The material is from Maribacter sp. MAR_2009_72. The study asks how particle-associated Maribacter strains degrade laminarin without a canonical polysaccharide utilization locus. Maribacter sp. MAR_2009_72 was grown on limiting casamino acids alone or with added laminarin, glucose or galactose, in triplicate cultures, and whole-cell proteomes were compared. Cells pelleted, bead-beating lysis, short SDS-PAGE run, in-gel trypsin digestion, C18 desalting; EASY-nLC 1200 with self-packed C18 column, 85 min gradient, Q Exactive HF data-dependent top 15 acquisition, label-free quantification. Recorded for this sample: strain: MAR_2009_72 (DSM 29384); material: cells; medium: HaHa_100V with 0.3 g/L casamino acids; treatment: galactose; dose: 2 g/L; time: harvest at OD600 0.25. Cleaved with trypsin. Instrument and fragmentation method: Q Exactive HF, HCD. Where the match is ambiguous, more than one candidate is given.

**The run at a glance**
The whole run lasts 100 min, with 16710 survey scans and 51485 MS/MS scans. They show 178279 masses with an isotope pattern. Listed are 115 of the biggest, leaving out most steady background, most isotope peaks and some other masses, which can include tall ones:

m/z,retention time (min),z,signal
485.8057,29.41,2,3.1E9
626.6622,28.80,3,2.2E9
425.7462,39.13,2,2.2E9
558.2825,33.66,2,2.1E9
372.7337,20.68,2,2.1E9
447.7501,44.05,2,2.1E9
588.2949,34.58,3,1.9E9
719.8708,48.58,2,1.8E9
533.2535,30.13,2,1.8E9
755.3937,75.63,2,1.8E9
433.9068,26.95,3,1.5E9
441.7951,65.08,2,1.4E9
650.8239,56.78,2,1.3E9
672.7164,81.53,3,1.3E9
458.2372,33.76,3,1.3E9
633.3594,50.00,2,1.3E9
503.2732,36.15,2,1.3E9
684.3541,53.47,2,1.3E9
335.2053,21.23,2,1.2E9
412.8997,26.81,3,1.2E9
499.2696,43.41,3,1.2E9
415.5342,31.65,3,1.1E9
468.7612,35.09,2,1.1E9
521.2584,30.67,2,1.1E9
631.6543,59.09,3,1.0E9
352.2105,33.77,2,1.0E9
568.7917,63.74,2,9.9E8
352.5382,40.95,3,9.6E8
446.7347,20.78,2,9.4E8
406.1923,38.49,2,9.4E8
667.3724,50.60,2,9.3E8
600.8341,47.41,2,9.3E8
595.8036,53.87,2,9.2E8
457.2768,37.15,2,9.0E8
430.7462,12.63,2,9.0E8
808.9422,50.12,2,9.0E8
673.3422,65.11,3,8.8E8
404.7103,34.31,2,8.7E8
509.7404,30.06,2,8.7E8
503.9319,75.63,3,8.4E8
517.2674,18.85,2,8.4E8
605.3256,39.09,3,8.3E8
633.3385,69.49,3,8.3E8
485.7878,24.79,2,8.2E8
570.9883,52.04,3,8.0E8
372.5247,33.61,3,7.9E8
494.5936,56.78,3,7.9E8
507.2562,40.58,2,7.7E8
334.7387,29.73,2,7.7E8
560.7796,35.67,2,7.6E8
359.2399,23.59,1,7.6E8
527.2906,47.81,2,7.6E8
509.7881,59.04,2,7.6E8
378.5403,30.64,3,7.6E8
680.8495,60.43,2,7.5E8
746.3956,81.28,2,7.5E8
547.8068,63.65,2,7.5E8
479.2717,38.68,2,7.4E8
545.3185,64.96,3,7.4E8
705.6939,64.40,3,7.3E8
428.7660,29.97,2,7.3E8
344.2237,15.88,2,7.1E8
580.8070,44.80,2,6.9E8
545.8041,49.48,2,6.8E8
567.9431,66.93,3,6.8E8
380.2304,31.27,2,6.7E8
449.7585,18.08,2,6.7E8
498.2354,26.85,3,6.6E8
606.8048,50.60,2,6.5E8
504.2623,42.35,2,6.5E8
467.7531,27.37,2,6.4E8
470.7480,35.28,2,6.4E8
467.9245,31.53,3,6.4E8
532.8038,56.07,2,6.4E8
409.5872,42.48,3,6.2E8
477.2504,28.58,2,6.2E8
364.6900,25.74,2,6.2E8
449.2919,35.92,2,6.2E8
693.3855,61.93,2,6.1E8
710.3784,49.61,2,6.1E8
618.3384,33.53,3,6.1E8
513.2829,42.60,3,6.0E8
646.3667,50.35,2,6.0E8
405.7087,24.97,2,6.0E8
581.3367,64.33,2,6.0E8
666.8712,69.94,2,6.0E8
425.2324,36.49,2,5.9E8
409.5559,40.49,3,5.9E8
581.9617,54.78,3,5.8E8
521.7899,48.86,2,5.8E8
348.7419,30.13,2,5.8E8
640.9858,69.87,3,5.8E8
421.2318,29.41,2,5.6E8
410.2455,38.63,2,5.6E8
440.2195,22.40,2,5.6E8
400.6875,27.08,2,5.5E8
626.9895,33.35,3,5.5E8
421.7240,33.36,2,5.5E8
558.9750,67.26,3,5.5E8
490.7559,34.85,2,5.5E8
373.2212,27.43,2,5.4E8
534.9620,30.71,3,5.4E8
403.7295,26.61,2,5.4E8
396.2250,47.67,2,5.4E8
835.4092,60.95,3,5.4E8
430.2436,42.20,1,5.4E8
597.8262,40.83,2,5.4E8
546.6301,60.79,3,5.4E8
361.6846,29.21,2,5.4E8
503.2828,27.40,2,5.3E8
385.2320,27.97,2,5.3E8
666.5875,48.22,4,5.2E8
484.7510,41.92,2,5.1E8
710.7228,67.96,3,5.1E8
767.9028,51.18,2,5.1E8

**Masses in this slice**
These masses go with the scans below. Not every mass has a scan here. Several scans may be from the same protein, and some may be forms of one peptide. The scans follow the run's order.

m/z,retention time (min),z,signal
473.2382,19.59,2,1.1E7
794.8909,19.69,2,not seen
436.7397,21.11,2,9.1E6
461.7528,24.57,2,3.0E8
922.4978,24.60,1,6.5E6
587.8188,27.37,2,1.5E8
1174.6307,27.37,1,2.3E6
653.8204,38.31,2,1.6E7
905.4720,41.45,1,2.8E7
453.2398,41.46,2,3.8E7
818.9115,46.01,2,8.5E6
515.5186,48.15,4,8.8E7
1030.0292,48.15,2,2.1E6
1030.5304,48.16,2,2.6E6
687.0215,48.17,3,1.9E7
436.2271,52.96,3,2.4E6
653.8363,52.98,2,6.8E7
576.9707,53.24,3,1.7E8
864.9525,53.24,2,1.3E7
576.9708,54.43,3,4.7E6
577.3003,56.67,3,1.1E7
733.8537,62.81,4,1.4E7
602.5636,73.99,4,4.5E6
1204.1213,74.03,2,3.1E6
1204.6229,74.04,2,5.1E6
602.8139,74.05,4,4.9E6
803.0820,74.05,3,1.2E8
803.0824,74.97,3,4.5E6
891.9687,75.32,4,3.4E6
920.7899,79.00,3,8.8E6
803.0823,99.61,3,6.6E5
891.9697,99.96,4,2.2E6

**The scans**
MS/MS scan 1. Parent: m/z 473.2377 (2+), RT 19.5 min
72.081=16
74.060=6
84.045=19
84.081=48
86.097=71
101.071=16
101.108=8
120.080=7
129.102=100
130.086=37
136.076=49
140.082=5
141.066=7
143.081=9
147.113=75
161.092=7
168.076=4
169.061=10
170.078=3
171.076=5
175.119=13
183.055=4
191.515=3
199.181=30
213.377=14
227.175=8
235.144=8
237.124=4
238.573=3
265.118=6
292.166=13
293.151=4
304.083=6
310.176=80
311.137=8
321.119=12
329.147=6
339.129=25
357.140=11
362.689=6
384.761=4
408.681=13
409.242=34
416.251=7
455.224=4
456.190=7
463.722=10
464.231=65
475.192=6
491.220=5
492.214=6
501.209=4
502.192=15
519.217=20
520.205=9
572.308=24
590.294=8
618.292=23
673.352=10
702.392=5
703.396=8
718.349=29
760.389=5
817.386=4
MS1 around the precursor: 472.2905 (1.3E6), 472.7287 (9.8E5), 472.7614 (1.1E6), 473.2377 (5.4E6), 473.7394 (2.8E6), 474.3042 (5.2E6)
Peaks accounted for:
* 129.102 = y1-H2O
* 310.176 = y2
* 147.113 = y1
* 464.231 = prec-H2O++
* 136.076 = imm(Y)
* 84.081 = imm(K-NH3)
* 130.086 = y1-NH3
* 409.242 = y3
* 572.308 = y4
* 618.292 = b6-H2O
* 519.217 = b5-H2O
* 84.045 = imm(Q-NH3)
* 72.081 = imm(V)
* 101.071 = a1
* 292.166 = y2-H2O
* 357.140 = b4-NH3
* 169.061 = b2-NH3
* 673.352 = y5
* 520.205 = b5-NH3
* 101.108 = imm(K)
* 74.060 = imm(T)
* 265.118 = internal TY
* 760.389 = y6
* 168.076 = b2-H2O
* 293.151 = y2-NH3
* 237.124 = internal TY-CO
Proposed sequence: QGSTYVYK
Probability: 99%
Other candidates: -

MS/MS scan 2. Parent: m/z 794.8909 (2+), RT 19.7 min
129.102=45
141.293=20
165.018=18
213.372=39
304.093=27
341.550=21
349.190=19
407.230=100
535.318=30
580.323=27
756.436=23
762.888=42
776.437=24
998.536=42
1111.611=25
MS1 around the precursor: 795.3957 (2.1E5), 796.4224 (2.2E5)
Peaks accounted for:
* 129.102 = y1-H2O
* 998.536 = y9
* 762.888 = prec-CH4SO++
* 1111.611 = y10
* 756.436 = y6
Proposed sequence: SM(+15.99)NEIGGQPNRIEK
Probability: 60%
Other candidates: other (40%)

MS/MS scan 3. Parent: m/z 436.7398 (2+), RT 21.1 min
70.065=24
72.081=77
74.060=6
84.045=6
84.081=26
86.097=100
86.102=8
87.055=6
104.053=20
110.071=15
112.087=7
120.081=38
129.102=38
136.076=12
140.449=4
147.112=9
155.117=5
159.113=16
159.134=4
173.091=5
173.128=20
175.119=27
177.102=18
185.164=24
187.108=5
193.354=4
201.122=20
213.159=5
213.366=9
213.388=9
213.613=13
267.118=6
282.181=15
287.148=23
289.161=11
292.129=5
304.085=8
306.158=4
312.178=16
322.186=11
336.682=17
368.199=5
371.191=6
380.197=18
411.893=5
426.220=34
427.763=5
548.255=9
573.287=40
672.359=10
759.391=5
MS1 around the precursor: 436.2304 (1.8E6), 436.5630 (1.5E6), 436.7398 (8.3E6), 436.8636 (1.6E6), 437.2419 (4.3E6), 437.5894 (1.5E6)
Peaks accounted for:
* 86.097 = imm(L/I)
* 72.081 = imm(V)
* 573.287 = y4
* 120.081 = imm(F)
* 426.220 = y3
* 175.119 = y1
* 287.148 = y4++
* 201.122 = b2
* 173.128 = a2
* 380.197 = y6++
* 336.682 = y5++
* 159.113 = internal SV-CO
* 282.181 = b3-H2O
* 110.071 = imm(H)
* 289.161 = y2
* 672.359 = y5
* 112.087 = imm(R-NH3)
* 87.055 = imm(N)
* 371.191 = y6-H2O++
* 759.391 = y6
* 187.108 = internal SV
Proposed sequence: LSVFHNR
Probability: 99%
Other candidates: -

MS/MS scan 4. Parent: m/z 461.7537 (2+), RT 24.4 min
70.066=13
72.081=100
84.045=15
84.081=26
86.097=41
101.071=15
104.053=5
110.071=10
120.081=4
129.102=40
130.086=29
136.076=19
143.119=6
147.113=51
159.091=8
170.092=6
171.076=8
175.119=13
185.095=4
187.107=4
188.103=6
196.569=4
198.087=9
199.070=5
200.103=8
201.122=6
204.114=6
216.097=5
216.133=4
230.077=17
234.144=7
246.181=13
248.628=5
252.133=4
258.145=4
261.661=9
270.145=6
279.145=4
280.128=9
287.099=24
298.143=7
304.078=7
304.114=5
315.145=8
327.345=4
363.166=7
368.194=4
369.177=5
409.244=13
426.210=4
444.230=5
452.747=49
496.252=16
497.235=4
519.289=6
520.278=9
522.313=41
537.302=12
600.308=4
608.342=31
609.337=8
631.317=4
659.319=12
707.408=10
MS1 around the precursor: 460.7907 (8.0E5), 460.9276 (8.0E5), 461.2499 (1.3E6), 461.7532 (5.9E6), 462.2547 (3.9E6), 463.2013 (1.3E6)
Peaks accounted for:
* 72.081 = imm(V)
* 147.113 = y1
* 452.747 = prec-H2O++
* 129.102 = y1-H2O
* 608.342 = y5
* 130.086 = y1-NH3
* 84.081 = imm(K-NH3)
* 136.076 = imm(Y)
* 496.252 = b5-H2O
* 84.045 = imm(Q-NH3)
* 101.071 = a1
* 246.181 = y2
* 409.244 = y3
* 659.319 = b6-H2O
* 537.302 = y4
* 707.408 = y6
* 198.087 = b2-H2O
* 520.278 = y4-NH3
* 200.103 = internal AQ
* 363.166 = internal AQY
* 519.289 = y4-H2O
* 188.103 = a2
* 369.177 = b4-NH3
* 199.070 = b2-NH3
* 216.097 = b2
* 258.145 = internal SVA
* 368.194 = b4-H2O
* 187.107 = internal SV
* 497.235 = b5-NH3
Proposed sequence: QSVAQYVK
Probability: 99%
Other candidates: -

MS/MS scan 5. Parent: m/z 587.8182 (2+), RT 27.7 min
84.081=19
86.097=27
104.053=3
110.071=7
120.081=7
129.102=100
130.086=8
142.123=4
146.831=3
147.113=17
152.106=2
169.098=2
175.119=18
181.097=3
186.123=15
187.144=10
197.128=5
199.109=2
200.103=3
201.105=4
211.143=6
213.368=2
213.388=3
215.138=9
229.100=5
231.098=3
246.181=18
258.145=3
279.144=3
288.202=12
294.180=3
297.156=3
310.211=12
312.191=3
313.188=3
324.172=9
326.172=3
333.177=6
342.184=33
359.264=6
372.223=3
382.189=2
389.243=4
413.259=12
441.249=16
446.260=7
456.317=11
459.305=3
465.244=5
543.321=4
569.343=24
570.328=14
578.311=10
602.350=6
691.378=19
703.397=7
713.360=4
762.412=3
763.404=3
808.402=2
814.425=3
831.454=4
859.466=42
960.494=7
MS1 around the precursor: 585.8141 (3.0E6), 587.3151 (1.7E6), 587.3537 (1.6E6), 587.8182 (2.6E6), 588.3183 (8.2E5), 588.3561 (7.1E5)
Peaks accounted for:
* 129.102 = y1-H2O
* 86.097 = imm(L/I)
* 84.081 = imm(K-NH3)
* 147.113 = y1
* 187.144 = a2
* 215.138 = b2
* 130.086 = y1-NH3
* 960.494 = y9
* 703.397 = y7
* 446.260 = y4
* 333.177 = y3
* 602.350 = y6
* 197.128 = b2-H2O
* 831.454 = y8
* 258.145 = y2-H2O
* 326.172 = b3-H2O
* 814.425 = y8-NH3
Proposed sequence: LTEQTGVIGEK
Probability: 99%
Other candidates: -

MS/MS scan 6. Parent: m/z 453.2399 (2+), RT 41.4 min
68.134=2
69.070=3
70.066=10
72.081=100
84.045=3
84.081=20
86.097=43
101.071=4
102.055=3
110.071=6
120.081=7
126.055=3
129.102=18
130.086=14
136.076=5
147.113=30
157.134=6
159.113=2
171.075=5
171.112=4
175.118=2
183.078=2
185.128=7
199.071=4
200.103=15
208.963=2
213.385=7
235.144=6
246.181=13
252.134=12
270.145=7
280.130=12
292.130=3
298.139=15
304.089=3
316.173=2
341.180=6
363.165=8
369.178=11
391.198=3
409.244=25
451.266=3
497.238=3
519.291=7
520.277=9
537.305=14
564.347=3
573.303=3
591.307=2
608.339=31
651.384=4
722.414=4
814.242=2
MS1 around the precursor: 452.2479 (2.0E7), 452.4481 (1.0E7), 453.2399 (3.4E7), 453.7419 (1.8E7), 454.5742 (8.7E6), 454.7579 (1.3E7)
Against scan 4, the neutral mass is about 17.03 Da lighter. Recurring here: scan 4's y1, y2, y3, y4 and y5. Shifted by that mass: that scan's b2 to 199.071.
Peaks accounted for:
* 72.081 = imm(V)
* 608.339 = y5
* 147.113 = y1
* 409.244 = y3
* 84.081 = imm(K-NH3)
* 129.102 = y1-H2O
* 298.139 = b3
* 200.103 = internal AQ
* 537.305 = y4
* 130.086 = y1-NH3
* 246.181 = y2
* 280.130 = b3-H2O
* 369.178 = b4
* 520.277 = y4-NH3
* 363.165 = internal AQY
* 519.291 = y4-H2O
* 270.145 = a3
* 341.180 = a4
* 171.075 = a2
* 136.076 = imm(Y)
* 171.112 = internal VA
* 101.071 = imm(Q)
* 199.071 = b2
* 391.198 = internal QYV
* 497.238 = b5
* 292.130 = internal QY
* 84.045 = a1
* 591.307 = y5-NH3
Proposed sequence: (-17.03)-QSVAQYVK
Probability: 99%
Other candidates: -

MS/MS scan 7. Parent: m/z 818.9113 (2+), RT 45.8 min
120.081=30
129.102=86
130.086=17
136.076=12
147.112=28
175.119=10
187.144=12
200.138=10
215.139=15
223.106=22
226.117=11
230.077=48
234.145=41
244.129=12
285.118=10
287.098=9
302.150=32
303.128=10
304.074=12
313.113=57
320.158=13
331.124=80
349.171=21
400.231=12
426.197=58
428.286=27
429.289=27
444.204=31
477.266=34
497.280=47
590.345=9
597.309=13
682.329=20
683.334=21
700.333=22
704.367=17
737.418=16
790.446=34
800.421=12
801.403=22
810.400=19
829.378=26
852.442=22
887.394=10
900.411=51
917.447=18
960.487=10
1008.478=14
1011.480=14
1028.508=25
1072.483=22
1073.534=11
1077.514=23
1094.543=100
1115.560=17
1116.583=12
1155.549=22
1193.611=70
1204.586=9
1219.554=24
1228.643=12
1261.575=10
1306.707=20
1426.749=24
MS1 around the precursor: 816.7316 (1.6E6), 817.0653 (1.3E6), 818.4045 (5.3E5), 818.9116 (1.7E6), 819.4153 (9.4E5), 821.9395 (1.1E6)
Peaks accounted for:
* 1094.543 = y9
* 129.102 = y1-H2O
* 331.124 = b3
* 1193.611 = y10
* 426.197 = b4-H2O
* 313.113 = b3-H2O
* 900.411 = b8
* 230.077 = b2
* 234.145 = y2
* 477.266 = y4
* 444.204 = b4
* 120.081 = imm(F)
* 147.112 = y1
* 1077.514 = y9-NH3
* 852.442 = y7
* 349.171 = y3
* 1306.707 = y11
* 810.400 = prec-NH3++
* 130.086 = y1-NH3
* 704.367 = y12++
* 737.418 = y6
* 215.139 = internal TL
* 597.309 = y10++
* 187.144 = internal TL-CO
* 244.129 = internal KD
* 303.128 = a3
* 590.345 = y5
Proposed sequence: DNTLVNQDFIKDSK
Probability: 99%
Other candidates: -

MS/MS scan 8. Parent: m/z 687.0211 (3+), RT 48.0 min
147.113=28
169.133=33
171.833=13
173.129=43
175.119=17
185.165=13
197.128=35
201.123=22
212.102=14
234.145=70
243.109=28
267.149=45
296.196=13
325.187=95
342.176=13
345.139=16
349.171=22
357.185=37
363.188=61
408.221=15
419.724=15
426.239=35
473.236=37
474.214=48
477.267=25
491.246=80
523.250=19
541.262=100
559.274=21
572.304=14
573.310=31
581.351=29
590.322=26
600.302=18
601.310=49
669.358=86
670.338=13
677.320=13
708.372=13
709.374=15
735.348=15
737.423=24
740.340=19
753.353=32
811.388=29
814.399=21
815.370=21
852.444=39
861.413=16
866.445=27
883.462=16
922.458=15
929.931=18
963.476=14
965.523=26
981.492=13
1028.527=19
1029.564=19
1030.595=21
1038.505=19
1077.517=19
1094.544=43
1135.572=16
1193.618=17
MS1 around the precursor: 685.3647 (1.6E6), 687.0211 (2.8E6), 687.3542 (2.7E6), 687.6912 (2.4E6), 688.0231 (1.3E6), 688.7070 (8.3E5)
Relative to scan 7, this peptide measures about 422.23 Da heavier. Recurring here: scan 7's y1, y2, y3, y4, y6, y7, y9 and y10. Shifted by that mass: that scan's b3 to 753.353 (b6 here), b4 to 866.445 (b7 here).
Peaks accounted for:
* 234.145 = y2
* 267.149 = a2
* 1094.544 = y9
* 852.444 = y7
* 753.353 = b6
* 147.113 = y1
* 866.445 = b7
* 965.523 = b8
* 477.267 = y4
* 737.423 = y6
* 349.171 = y3
* 1077.517 = y9-NH3
* 1193.618 = y10
* 735.348 = b12++
* 963.476 = y8-NH3
* 342.176 = internal VNQ
Proposed sequence: FFKDNTLVNQDFIKDSK
Probability: 99%
Other candidates: -

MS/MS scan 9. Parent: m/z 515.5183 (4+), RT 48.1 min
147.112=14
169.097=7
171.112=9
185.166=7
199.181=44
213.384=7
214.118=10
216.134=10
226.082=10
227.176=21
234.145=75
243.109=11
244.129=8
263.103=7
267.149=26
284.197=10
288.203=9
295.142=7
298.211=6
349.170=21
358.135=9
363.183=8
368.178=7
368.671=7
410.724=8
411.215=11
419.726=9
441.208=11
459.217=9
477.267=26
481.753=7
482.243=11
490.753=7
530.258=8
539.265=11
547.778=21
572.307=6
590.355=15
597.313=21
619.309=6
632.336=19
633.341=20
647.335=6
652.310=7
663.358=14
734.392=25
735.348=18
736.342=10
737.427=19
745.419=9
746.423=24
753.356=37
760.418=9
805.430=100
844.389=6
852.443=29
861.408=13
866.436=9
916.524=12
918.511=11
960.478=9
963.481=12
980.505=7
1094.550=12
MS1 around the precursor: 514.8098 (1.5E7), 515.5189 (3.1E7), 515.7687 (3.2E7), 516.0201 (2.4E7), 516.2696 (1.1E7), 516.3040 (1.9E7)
Same neutral mass as scan 8, in a different charge state and at about the same time. Recurring here: that scan's b12++, y1, y2, y3, y4, y6, y7 and y9.
Peaks accounted for:
* 234.145 = y2
* 753.356 = b6
* 852.443 = y7
* 267.149 = a2
* 477.267 = y4
* 349.170 = y3
* 597.313 = y10++
* 547.778 = y9++
* 737.427 = y6
* 735.348 = b12++
* 590.355 = y5
* 147.112 = y1
* 1094.550 = y9
* 963.481 = y8-NH3
* 539.265 = y9-NH3++
* 482.243 = y8-NH3++
* 243.109 = internal NQ
* 216.134 = y2-H2O
* 214.118 = internal VN
* 736.342 = b6-NH3
* 358.135 = internal NQD
* 459.217 = internal KDNT
* 866.436 = b7
* 244.129 = internal KD
* 652.310 = b5
* 490.753 = y8++
* 295.142 = b2
* 368.671 = b6-NH3++
* 368.178 = b6-H2O++
* 980.505 = y8
* 263.103 = internal DF
* 481.753 = y8-H2O++
Proposed sequence: FFKDNTLVNQDFIKDSK
Probability: 99%
Other candidates: -

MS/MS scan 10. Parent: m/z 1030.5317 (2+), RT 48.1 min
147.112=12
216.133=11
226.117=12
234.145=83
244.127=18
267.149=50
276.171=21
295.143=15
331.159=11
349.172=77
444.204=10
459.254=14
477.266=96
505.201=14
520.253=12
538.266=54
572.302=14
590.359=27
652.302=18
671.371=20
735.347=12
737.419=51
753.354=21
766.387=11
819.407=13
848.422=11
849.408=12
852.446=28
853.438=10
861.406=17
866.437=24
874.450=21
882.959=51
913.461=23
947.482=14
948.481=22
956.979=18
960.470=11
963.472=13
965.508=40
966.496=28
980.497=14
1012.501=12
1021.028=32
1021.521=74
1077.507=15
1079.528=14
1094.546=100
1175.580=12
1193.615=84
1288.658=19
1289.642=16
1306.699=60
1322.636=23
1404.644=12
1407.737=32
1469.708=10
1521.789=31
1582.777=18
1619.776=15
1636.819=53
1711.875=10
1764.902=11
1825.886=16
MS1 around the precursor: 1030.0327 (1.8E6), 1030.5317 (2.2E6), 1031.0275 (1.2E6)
Peaks accounted for:
* 1094.546 = y9
* 477.266 = y4
* 1193.615 = y10
* 234.145 = y2
* 349.172 = y3
* 1021.521 = prec-NH3++
* 1306.699 = y11
* 538.266 = b4
* 1636.819 = y14
* 737.419 = y6
* 882.959 = y15++
* 267.149 = a2
* 965.508 = b8
* 1021.028 = prec-H2O++
* 1407.737 = y12
* 1521.789 = y13
* 852.446 = y7
* 866.437 = b7
* 1322.636 = b11
* 913.461 = b15++
* 948.481 = b8-NH3
* 276.171 = internal FK
* 753.354 = b6
* 874.450 = y15-NH3++
* 652.302 = b5
* 956.979 = b16++
* 244.127 = internal KD
* 1582.777 = b13
* 1619.776 = y14-NH3
* 295.143 = b2
* 1077.507 = y9-NH3
* 980.497 = y8
* 459.254 = y4-H2O
* 505.201 = internal NQDF
* 963.472 = y8-NH3
* 735.347 = b12++
* 849.408 = b7-NH3
* 520.253 = b4-H2O
* 147.112 = y1
* 216.133 = y2-H2O
* 331.159 = y3-H2O
* 848.422 = b7-H2O
* 1764.902 = y15
* 1469.708 = b12
Proposed sequence: FFKDNTLVNQDFIKDSK selected as M+1
Probability: 99%
Other candidates: -

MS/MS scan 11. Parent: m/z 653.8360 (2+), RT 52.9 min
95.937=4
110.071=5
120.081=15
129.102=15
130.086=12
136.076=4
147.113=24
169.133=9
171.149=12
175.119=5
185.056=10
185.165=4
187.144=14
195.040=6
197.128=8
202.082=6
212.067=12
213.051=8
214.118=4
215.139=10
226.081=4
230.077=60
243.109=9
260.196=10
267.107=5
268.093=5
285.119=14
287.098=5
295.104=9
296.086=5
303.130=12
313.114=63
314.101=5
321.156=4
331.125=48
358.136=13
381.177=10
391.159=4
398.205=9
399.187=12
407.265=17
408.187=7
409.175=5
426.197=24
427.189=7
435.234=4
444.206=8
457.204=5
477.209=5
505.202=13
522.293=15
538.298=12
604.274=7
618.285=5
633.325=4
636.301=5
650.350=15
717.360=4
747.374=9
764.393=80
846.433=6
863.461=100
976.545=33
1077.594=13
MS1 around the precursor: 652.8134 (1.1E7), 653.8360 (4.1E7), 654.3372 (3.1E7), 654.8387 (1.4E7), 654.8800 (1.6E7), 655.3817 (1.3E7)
Against scan 7, the neutral mass is about 330.15 Da lighter. The peaks in common include scan 7's b2, b3, b4 and y1. Shifted by that mass: scan 7's y5 to 260.196 (y2 here), y6 to 407.265 (y3 here), y7 to 522.293 (y4 here), y9 to 764.393 (y6 here), y10 to 863.461 (y7 here).
Peaks accounted for:
* 863.461 = y7
* 764.393 = y6
* 313.114 = b3-H2O
* 230.077 = b2
* 331.125 = b3
* 976.545 = y8
* 147.113 = y1
* 426.197 = b4-H2O
* 407.265 = y3
* 120.081 = imm(F)
* 522.293 = y4
* 129.102 = y1-H2O
* 650.350 = y5
* 187.144 = internal TL-CO
* 358.136 = internal NQD
* 505.202 = internal NQDF
* 1077.594 = y9
* 212.067 = b2-H2O
* 303.130 = a3
* 130.086 = y1-NH3
* 260.196 = y2
* 215.139 = internal TL
* 747.374 = y6-NH3
* 243.109 = internal NQ
* 213.051 = b2-NH3
* 444.206 = b4
* 197.128 = internal TL-H2O
* 846.433 = y7-NH3
* 202.082 = a2
* 457.204 = internal VNQD
* 314.101 = b3-NH3
* 633.325 = y5-NH3
* 214.118 = internal VN
* 391.159 = internal QDF
Proposed sequence: DNTLVNQDFIK
Probability: 99%
Other candidates: -

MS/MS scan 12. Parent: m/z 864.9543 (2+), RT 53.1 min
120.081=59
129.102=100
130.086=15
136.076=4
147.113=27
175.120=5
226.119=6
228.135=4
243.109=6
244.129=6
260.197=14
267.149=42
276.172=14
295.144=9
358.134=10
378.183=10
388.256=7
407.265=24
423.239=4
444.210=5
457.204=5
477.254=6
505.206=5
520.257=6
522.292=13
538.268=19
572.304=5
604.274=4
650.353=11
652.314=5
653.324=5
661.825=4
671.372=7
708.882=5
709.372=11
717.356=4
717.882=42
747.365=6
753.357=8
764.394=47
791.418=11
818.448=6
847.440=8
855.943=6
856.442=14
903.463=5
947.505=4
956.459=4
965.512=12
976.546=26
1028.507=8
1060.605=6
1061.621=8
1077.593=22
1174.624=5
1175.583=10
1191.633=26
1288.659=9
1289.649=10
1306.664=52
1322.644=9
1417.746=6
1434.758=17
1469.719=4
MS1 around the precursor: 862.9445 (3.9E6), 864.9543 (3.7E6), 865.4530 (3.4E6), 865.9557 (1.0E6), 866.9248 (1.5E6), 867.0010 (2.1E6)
Relative to scan 8, this peptide measures about 330.15 Da lighter. The peaks in common include scan 8's b6, b8 and y1. Shifted by that mass: that scan's y6 to 407.265 (y3 here), y7 to 522.292 (y4 here), y9 to 764.394 (y6 here).
Peaks accounted for:
* 129.102 = y1-H2O
* 120.081 = imm(F)
* 1306.664 = y11
* 764.394 = y6
* 717.882 = y12++
* 267.149 = a2
* 147.113 = y1
* 976.546 = y8
* 1191.633 = y10
* 407.265 = y3
* 1077.593 = y9
* 538.268 = b4
* 1434.758 = y12
* 130.086 = y1-NH3
* 856.442 = prec-NH3++
* 276.172 = internal FK
* 260.197 = y2
* 522.292 = y4
* 965.512 = b8
* 709.372 = y12-NH3++
* 791.418 = y13++
* 650.353 = y5
* 1289.649 = y11-NH3
* 358.134 = internal NQD
* 295.144 = b2
* 1288.659 = y11-H2O
* 1322.644 = b11
* 753.357 = b6
* 747.365 = y6-NH3
* 243.109 = internal NQ
* 520.257 = b4-H2O
* 244.129 = internal KD
* 855.943 = prec-H2O++
* 457.204 = internal VNQD
* 708.882 = y12-H2O++
* 444.210 = internal DNTL
* 652.314 = b5
* 505.206 = internal NQDF
* 661.825 = b11++
* 423.239 = b3
* 947.505 = b8-H2O
* 1469.719 = b12
Proposed sequence: FFKDNTLVNQDFIK
Probability: 99%
Other candidates: -

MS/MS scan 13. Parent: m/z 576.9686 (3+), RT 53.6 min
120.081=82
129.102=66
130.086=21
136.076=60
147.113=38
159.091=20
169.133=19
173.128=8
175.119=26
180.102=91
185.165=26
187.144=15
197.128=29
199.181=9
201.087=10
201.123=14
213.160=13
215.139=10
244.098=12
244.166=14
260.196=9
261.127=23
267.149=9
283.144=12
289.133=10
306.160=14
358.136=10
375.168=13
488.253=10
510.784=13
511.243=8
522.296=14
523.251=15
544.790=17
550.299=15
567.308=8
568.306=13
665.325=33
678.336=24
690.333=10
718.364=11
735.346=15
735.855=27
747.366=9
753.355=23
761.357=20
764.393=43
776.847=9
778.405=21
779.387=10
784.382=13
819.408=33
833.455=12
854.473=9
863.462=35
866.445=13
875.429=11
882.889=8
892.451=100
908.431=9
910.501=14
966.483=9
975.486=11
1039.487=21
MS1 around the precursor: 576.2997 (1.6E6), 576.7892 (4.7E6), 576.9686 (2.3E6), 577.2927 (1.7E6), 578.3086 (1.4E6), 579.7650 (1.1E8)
The same neutral mass as scan 12, in a different charge state and at about the same time. The peaks in common include scan 12's b6, y1, y2, y4 and y6.
Peaks accounted for:
* 120.081 = imm(F)
* 129.102 = y1-H2O
* 764.393 = y6
* 147.113 = y1
* 863.462 = y7
* 753.355 = b6
* 130.086 = y1-NH3
* 522.296 = y4
* 866.445 = b7
* 358.136 = internal NQD
* 267.149 = a2
* 747.366 = y6-NH3
* 260.196 = y2
Proposed sequence: FFKDNTLVNQDFIK
Probability: 90%
Other candidates: -

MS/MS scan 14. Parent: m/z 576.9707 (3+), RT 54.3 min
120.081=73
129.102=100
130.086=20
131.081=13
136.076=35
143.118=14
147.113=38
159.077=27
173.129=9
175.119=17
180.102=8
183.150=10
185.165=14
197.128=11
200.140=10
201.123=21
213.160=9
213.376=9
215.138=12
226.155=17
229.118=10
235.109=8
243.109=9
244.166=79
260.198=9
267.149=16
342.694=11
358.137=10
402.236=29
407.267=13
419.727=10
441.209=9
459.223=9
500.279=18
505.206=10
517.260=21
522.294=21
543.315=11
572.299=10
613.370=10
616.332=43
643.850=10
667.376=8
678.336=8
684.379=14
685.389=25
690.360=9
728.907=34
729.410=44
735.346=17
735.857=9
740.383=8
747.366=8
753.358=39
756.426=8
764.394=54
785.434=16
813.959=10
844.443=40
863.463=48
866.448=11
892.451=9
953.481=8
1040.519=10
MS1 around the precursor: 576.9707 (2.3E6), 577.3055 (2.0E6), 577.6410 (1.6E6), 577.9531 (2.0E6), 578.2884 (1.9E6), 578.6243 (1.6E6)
Same neutral mass as scan 12, at another charge. Recurring here: that scan's b6, y1, y2, y3, y4 and y6.
Peaks accounted for:
* 129.102 = y1-H2O
* 120.081 = imm(F)
* 764.394 = y6
* 863.463 = y7
* 753.358 = b6
* 147.113 = y1
* 522.294 = y4
* 130.086 = y1-NH3
* 267.149 = a2
* 407.267 = y3
* 866.448 = b7
* 505.206 = internal NQDF
* 358.137 = internal NQD
* 459.223 = internal KDNT
* 260.198 = y2
* 747.366 = y6-NH3
Proposed sequence: FFKDNTLVNQDFIK
Probability: 99%
Other candidates: -

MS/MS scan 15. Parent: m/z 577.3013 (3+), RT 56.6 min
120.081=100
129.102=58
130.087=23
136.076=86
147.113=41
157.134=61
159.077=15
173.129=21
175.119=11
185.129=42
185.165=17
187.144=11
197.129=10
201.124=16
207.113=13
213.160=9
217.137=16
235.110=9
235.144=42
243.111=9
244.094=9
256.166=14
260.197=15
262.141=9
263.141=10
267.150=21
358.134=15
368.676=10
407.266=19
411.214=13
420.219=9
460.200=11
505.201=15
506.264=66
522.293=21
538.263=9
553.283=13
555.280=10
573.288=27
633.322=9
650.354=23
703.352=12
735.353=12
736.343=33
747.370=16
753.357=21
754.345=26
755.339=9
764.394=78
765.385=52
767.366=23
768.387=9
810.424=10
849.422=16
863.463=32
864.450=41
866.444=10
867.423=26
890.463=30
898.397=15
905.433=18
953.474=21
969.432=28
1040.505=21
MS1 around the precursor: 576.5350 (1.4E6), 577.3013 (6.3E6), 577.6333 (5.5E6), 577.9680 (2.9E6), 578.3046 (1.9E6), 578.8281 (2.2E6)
Peaks accounted for:
* 120.081 = imm(F)
* 764.394 = y6
* 129.102 = y1-H2O
* 147.113 = y1
* 863.463 = y7
* 867.423 = b7
* 754.345 = b6
* 130.087 = y1-NH3
* 650.354 = y5
* 522.293 = y4
* 267.150 = a2
* 407.266 = y3
* 849.422 = b7-H2O
* 747.370 = y6-NH3
* 358.134 = internal NQD
* 505.201 = internal NQDF
* 260.197 = y2
* 633.322 = y5-NH3
* 538.263 = b4
Proposed sequence: FFKDN(+0.98)TLVNQDFIK
Probability: 50%
Other candidates: FFKDNTLVN(+0.98)QDFIK (25%); FFKDNTLVNQDFIK selected as M+1 (15%)

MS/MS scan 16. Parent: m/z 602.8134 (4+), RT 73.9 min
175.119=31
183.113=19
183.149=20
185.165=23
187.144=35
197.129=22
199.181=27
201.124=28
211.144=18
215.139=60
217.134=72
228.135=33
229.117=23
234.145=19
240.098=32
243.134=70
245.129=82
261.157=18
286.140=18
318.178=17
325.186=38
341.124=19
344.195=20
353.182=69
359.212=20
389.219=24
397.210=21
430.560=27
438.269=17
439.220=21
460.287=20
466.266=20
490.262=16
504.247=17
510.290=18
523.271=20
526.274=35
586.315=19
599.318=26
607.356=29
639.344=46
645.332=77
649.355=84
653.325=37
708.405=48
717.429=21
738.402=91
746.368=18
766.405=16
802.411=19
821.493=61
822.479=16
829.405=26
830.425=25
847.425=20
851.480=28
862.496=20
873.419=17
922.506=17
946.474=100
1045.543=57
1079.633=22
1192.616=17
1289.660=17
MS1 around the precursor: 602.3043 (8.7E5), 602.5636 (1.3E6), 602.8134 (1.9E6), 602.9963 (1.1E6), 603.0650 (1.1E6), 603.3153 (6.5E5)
Peaks accounted for:
* 946.474 = y9
* 645.332 = y12++
* 243.134 = b2
* 215.139 = a2
* 1045.543 = y10
* 526.274 = y5
* 228.135 = internal IGG
* 430.560 = y12+++
* 599.318 = b6-H2O
* 829.405 = b8-H2O
* 389.219 = y4
* 847.425 = b8
* 523.271 = y10++
* 344.195 = internal PFV
* 802.411 = y7
* 261.157 = y2
* 746.368 = b7
* 1192.616 = y11
* 1289.660 = y12
* 318.178 = y3
Proposed sequence: IEIGGFETLSAPFVGSYIHAGNK selected as M+1
Probability: 99%
Other candidates: -

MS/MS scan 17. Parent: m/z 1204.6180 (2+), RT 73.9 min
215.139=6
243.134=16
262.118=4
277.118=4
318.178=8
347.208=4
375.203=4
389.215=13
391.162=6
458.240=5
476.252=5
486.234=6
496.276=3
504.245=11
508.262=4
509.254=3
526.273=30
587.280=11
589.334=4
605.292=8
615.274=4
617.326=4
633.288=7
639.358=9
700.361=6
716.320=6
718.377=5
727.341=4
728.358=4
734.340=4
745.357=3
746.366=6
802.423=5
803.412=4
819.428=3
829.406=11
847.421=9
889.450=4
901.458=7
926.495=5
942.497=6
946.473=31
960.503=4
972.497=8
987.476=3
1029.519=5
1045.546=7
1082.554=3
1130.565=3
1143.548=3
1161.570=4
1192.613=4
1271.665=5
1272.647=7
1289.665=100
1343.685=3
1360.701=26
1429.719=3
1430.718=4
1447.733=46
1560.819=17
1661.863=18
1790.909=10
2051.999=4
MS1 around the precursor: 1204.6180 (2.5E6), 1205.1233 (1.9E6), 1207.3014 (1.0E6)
Peaks accounted for:
* 1289.665 = y12
* 1447.733 = y14
* 946.473 = y9
* 526.273 = y5
* 1360.701 = y13
* 1661.863 = y16
* 1560.819 = y15
* 243.134 = b2
* 389.215 = y4
* 829.406 = b8-H2O
* 1790.909 = y17
* 847.421 = b8
* 639.358 = y6
* 318.178 = y3
* 1272.647 = y12-NH3
* 1045.546 = y10
* 391.162 = internal GGFE
* 215.139 = a2
* 746.366 = b7
* 942.497 = b9-H2O
* 1271.665 = y12-H2O
* 1029.519 = b10-H2O
* 802.423 = y7
* 718.377 = a7
* 277.118 = internal FE
* 617.326 = b6
* 960.503 = b9
* 889.450 = y8
* 1192.613 = y11
* 589.334 = a6
* 728.358 = b7-H2O
* 1430.718 = y14-NH3
* 375.203 = internal IGGF
* 262.118 = internal GGF
* 1343.685 = y13-NH3
* 819.428 = a8
* 1429.719 = y14-H2O
Proposed sequence: IEIGGFETLSAPFVGSYIHAGNK selected as M+1
Probability: 99%
Other candidates: -

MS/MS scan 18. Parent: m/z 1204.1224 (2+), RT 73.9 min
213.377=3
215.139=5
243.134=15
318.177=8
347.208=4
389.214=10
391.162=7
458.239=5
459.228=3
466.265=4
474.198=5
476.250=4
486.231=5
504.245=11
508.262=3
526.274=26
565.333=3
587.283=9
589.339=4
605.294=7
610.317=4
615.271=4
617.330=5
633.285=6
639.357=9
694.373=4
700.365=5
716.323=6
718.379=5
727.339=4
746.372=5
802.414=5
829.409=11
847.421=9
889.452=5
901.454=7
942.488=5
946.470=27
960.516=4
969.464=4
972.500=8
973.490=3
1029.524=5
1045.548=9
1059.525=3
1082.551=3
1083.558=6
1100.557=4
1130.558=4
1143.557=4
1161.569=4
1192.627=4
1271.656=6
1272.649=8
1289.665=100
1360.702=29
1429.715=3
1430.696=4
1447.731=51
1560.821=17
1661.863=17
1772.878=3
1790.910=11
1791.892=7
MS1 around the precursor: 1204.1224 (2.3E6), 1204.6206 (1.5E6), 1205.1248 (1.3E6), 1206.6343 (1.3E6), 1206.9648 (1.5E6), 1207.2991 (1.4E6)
Peaks accounted for:
* 1289.665 = y12
* 1447.731 = y14
* 1360.702 = y13
* 946.470 = y9
* 526.274 = y5
* 1560.821 = y15
* 1661.863 = y16
* 243.134 = b2
* 829.409 = b8-H2O
* 1790.910 = y17
* 389.214 = y4
* 847.421 = b8
* 639.357 = y6
* 1045.548 = y10
* 1272.649 = y12-NH3
* 318.177 = y3
* 391.162 = internal GGFE
* 1271.656 = y12-H2O
* 942.488 = b9-H2O
* 746.372 = b7
* 718.379 = a7
* 215.139 = a2
* 889.452 = y8
* 617.330 = b6
* 802.414 = y7
* 1029.524 = b10-H2O
* 589.339 = a6
* 1100.557 = b11-H2O
* 1430.696 = y14-NH3
* 1429.715 = y14-H2O
Proposed sequence: IEIGGFETLSAPFVGSYIHAGNK
Probability: 99%
Other candidates: -

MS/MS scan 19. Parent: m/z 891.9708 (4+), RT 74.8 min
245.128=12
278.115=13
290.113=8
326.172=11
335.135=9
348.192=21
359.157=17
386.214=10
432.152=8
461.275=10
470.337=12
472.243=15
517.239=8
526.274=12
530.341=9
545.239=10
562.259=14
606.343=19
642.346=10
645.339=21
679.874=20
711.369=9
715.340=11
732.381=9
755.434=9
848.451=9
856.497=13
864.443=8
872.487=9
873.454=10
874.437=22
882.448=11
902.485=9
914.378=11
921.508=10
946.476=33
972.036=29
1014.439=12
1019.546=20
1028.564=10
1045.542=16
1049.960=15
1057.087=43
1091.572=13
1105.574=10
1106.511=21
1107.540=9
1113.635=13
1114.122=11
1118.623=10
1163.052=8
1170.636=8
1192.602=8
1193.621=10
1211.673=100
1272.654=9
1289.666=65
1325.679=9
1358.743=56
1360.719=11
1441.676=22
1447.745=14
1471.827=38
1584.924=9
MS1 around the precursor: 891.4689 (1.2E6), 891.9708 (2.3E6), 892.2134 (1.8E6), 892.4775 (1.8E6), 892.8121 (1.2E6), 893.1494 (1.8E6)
Peaks accounted for:
* 1289.666 = y12
* 946.476 = y9
* 645.339 = y12++
* 359.157 = internal TEQ
* 1045.542 = y10
* 472.243 = b4
* 1447.745 = y14
* 526.274 = y5
* 882.448 = b9-NH3
* 326.172 = b3-H2O
* 1360.719 = y13
* 1272.654 = y12-NH3
* 711.369 = b7-H2O
* 1192.602 = y11
Proposed sequence: LTEQTGVIGEKIEIGGFETLSAPFVGSYIHAGNK selected as M+2
Probability: 60%
Other candidates: other (40%)

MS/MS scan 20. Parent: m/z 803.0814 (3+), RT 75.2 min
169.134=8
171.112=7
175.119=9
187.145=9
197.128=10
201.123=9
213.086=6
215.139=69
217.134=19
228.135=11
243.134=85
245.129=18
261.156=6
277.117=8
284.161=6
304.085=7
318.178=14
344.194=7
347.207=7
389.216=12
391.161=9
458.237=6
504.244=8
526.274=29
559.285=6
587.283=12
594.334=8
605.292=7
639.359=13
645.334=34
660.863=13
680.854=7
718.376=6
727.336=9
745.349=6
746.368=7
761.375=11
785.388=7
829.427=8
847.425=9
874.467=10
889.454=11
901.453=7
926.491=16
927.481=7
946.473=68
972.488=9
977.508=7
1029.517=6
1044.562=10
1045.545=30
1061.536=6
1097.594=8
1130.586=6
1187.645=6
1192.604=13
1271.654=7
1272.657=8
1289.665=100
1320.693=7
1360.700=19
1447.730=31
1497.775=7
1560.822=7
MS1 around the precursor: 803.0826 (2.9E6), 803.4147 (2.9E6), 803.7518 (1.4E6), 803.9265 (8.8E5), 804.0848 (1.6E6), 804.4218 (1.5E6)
Same neutral mass as scan 18, in a different charge state. Recurring here: that scan's y6, y8, y9, y10, y12, y13, y14 and y15.
Peaks accounted for:
* 1289.665 = y12
* 243.134 = b2
* 215.139 = a2
* 946.473 = y9
* 645.334 = y12++
* 1447.730 = y14
* 1045.545 = y10
* 526.274 = y5
* 217.134 = internal PF-CO
* 1360.700 = y13
* 245.129 = internal PF
* 318.178 = y3
* 639.359 = y6
* 1192.604 = y11
* 389.216 = y4
* 889.454 = y8
* 228.135 = internal IGG
* 391.161 = internal GGFE
* 201.123 = internal LS
* 847.425 = b8
* 1272.657 = y12-H2O iso1
* 277.117 = internal FE
* 746.368 = b7
* 1560.822 = y15
* 1271.654 = y12-H2O
* 344.194 = internal PFV
* 785.388 = y7-NH3
* 171.112 = internal IG
* 680.854 = y13++
* 718.376 = a7
* 1029.517 = b10-H2O
* 261.156 = y2
Proposed sequence: IEIGGFETLSAPFVGSYIHAGNK
Probability: 99%
Other candidates: -

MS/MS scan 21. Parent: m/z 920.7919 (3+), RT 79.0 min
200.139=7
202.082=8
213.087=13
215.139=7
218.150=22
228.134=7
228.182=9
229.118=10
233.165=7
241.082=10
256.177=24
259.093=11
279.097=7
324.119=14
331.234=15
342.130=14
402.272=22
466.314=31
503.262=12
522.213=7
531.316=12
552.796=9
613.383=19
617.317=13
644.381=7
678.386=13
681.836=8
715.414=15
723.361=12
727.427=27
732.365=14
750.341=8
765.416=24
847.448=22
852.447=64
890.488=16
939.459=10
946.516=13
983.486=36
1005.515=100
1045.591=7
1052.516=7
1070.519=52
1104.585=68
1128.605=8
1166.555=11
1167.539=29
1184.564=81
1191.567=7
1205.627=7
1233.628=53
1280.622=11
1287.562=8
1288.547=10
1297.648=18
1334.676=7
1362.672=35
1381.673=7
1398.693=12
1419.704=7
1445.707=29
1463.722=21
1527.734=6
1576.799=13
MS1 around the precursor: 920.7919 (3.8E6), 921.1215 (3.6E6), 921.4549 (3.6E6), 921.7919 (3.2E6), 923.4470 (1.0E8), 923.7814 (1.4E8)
Peaks accounted for:
* 1005.515 = b8
* 1184.564 = y11
* 1104.585 = b9
* 852.447 = y8
* 1233.628 = b10
* 1070.519 = y10
* 983.486 = y9
* 1362.672 = b11
* 466.314 = b4
* 1167.539 = y11-NH3
* 1445.707 = b12-H2O
* 727.427 = b6
* 256.177 = b2
* 765.416 = y7
* 218.150 = y2
* 402.272 = y4
* 1463.722 = b12
* 613.383 = b5
* 1297.648 = y12
* 890.488 = b7
* 331.234 = y3
* 732.365 = b12++
* 617.317 = b10++
* 1576.799 = b13
* 678.386 = y6
* 531.316 = y5
* 1398.693 = y13
* 723.361 = b12-H2O++
* 503.262 = b8++
* 1166.555 = y11-H2O
* 1280.622 = y12-NH3
* 259.093 = internal EE
* 229.118 = internal VE
* 241.082 = internal EE-H2O
* 228.182 = a2
* 552.796 = b9++
* 202.082 = internal NS
* 681.836 = b11++
* 228.134 = internal LN
* 1205.627 = a10
* 1334.676 = a11
* 200.139 = y2-H2O
* 279.097 = internal YD
* 215.139 = internal TL
* 1052.516 = y10-H2O
* 1381.673 = y13-NH3
* 1527.734 = y14
Proposed sequence: RVPIFNYDVEETLNSMSSFEALAK
Probability: 99%
Other candidates: -

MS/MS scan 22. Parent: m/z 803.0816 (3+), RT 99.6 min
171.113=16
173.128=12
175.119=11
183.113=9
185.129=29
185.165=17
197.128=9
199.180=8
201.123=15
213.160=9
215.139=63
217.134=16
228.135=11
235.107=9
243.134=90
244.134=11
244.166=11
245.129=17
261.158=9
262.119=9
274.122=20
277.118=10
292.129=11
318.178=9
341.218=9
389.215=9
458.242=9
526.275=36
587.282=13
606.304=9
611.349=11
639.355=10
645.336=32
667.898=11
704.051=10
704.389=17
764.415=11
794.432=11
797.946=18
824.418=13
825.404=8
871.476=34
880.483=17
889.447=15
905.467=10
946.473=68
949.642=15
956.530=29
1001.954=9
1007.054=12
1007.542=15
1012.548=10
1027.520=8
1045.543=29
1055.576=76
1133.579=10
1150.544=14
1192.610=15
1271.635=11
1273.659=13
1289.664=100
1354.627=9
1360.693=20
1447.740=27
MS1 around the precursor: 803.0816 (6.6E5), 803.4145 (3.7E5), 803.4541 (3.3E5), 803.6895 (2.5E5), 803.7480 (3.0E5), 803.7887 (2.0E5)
Same precursor as scan 20, but 24 min later. The peaks in common include scan 20's y8, y9, y10, y11, y12, y12++, y13 and y14.
Peaks accounted for:
* 1289.664 = y12
* 243.134 = b2
* 946.473 = y9
* 215.139 = a2
* 526.275 = y5
* 645.336 = y12++
* 1045.543 = y10
* 1447.740 = y14
* 1360.693 = y13
* 245.129 = internal PF
* 217.134 = internal PF-CO
* 171.113 = internal IG
* 201.123 = internal LS
* 889.447 = y8
* 1192.610 = y11
* 173.128 = internal LS-CO
* 228.135 = internal IGG
* 244.134 = y2-NH3
* 639.355 = y6
* 277.118 = internal FE
* 183.113 = internal LS-H2O
* 262.119 = internal GGF
* 318.178 = y3
* 389.215 = y4
* 261.158 = y2
* 1027.520 = y10-H2O
Proposed sequence: IEIGGFETLSAPFVGSYIHAGNK
Probability: 99%
Other candidates: -

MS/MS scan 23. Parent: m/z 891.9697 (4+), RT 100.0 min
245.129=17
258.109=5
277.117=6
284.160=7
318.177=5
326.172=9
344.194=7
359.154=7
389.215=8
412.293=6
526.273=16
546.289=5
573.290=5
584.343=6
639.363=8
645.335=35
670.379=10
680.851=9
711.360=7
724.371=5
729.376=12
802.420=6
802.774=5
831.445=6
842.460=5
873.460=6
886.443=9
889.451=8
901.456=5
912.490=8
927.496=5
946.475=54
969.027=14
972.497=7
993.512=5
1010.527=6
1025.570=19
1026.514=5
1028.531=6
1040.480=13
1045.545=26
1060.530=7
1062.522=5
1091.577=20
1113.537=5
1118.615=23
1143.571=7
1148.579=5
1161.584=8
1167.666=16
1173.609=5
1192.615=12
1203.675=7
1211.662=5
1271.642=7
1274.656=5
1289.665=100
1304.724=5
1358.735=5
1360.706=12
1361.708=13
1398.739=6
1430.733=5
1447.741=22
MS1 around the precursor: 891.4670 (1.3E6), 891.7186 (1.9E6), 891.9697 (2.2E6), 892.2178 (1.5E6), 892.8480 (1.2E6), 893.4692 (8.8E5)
Peaks accounted for:
* 1289.665 = y12
* 946.475 = y9
* 645.335 = y12++
* 1045.545 = y10
* 1447.741 = y14
* 245.129 = internal PF
* 526.273 = y5
* 1361.708 = y13 iso1
* 1360.706 = y13
* 729.376 = b7
* 1192.615 = y11
* 680.851 = y13++
* 326.172 = b3-H2O
* 389.215 = y4
* 889.451 = y8
* 639.363 = y6
* 344.194 = internal PFV
* 1271.642 = y12-H2O
* 711.360 = b7-H2O
* 359.154 = internal TEQ
* 1398.739 = b13
* 831.445 = y16++
* 1010.527 = b10-H2O
* 802.420 = y7
* 277.117 = internal FE
* 1028.531 = b10
* 318.177 = y3
* 1026.514 = y20++
* 573.290 = b5
* 993.512 = b19-NH3++
* 724.371 = y14++
* 258.109 = internal EQ
* 842.460 = b8
Proposed sequence: LTEQTGVIGEKIEIGGFETLSAPFVGSYIHAGNK selected as M+2
Probability: 99%
Other candidates: -

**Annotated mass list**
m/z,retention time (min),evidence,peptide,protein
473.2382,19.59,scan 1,QGSTYVYK,-
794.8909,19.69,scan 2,SM(+15.99)NEIGGQPNRIEK (uncertain),-
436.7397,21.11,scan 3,LSVFHNR,-
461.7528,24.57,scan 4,QSVAQYVK,tsf
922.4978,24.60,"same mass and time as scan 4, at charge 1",QSVAQYVK,tsf
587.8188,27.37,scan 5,LTEQTGVIGEK,tsf
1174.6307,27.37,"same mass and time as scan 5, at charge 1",LTEQTGVIGEK,tsf
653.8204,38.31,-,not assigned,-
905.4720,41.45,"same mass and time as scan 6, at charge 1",(-17.03)-QSVAQYVK,tsf
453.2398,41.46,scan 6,(-17.03)-QSVAQYVK,tsf
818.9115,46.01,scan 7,DNTLVNQDFIKDSK,tsf
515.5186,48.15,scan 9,FFKDNTLVNQDFIKDSK,tsf
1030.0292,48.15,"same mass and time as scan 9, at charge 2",FFKDNTLVNQDFIKDSK,tsf
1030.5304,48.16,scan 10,FFKDNTLVNQDFIKDSK selected as M+1,tsf
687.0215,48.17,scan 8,FFKDNTLVNQDFIKDSK,tsf
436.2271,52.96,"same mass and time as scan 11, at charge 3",DNTLVNQDFIK,tsf
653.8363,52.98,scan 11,DNTLVNQDFIK,tsf
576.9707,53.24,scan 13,FFKDNTLVNQDFIK,tsf
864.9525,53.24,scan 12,FFKDNTLVNQDFIK,tsf
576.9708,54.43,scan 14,FFKDNTLVNQDFIK,tsf
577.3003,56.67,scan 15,FFKDN(+0.98)TLVNQDFIK (modification uncertain),tsf
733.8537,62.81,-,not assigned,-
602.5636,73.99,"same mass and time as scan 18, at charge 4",IEIGGFETLSAPFVGSYIHAGNK,tsf
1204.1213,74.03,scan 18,IEIGGFETLSAPFVGSYIHAGNK,tsf
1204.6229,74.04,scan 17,IEIGGFETLSAPFVGSYIHAGNK selected as M+1,tsf
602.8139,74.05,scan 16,IEIGGFETLSAPFVGSYIHAGNK selected as M+1,tsf
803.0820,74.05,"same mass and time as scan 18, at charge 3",IEIGGFETLSAPFVGSYIHAGNK,tsf
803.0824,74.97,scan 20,IEIGGFETLSAPFVGSYIHAGNK,tsf
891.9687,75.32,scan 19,LTEQTGVIGEKIEIGGFETLSAPFVGSYIHAGNK selected as M+2 (uncertain),"tsf, if the peptide is right"
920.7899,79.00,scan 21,RVPIFNYDVEETLNSMSSFEALAK,-
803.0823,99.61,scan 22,IEIGGFETLSAPFVGSYIHAGNK,tsf
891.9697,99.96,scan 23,LTEQTGVIGEKIEIGGFETLSAPFVGSYIHAGNK selected as M+2,tsf

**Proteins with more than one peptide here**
- Scans 4, 5, 6, 7, 8, 9, 10, 11, 12, 13, 14, 15, 16, 17, 18, 20, 22 and 23: 8 peptides of Elongation factor Ts (tsf, A0ABY0USL9, Maribacter dokdonensis). These scans cover residues 125-158 and 233-257 of its 274 residues. Scan 19 may belong here too.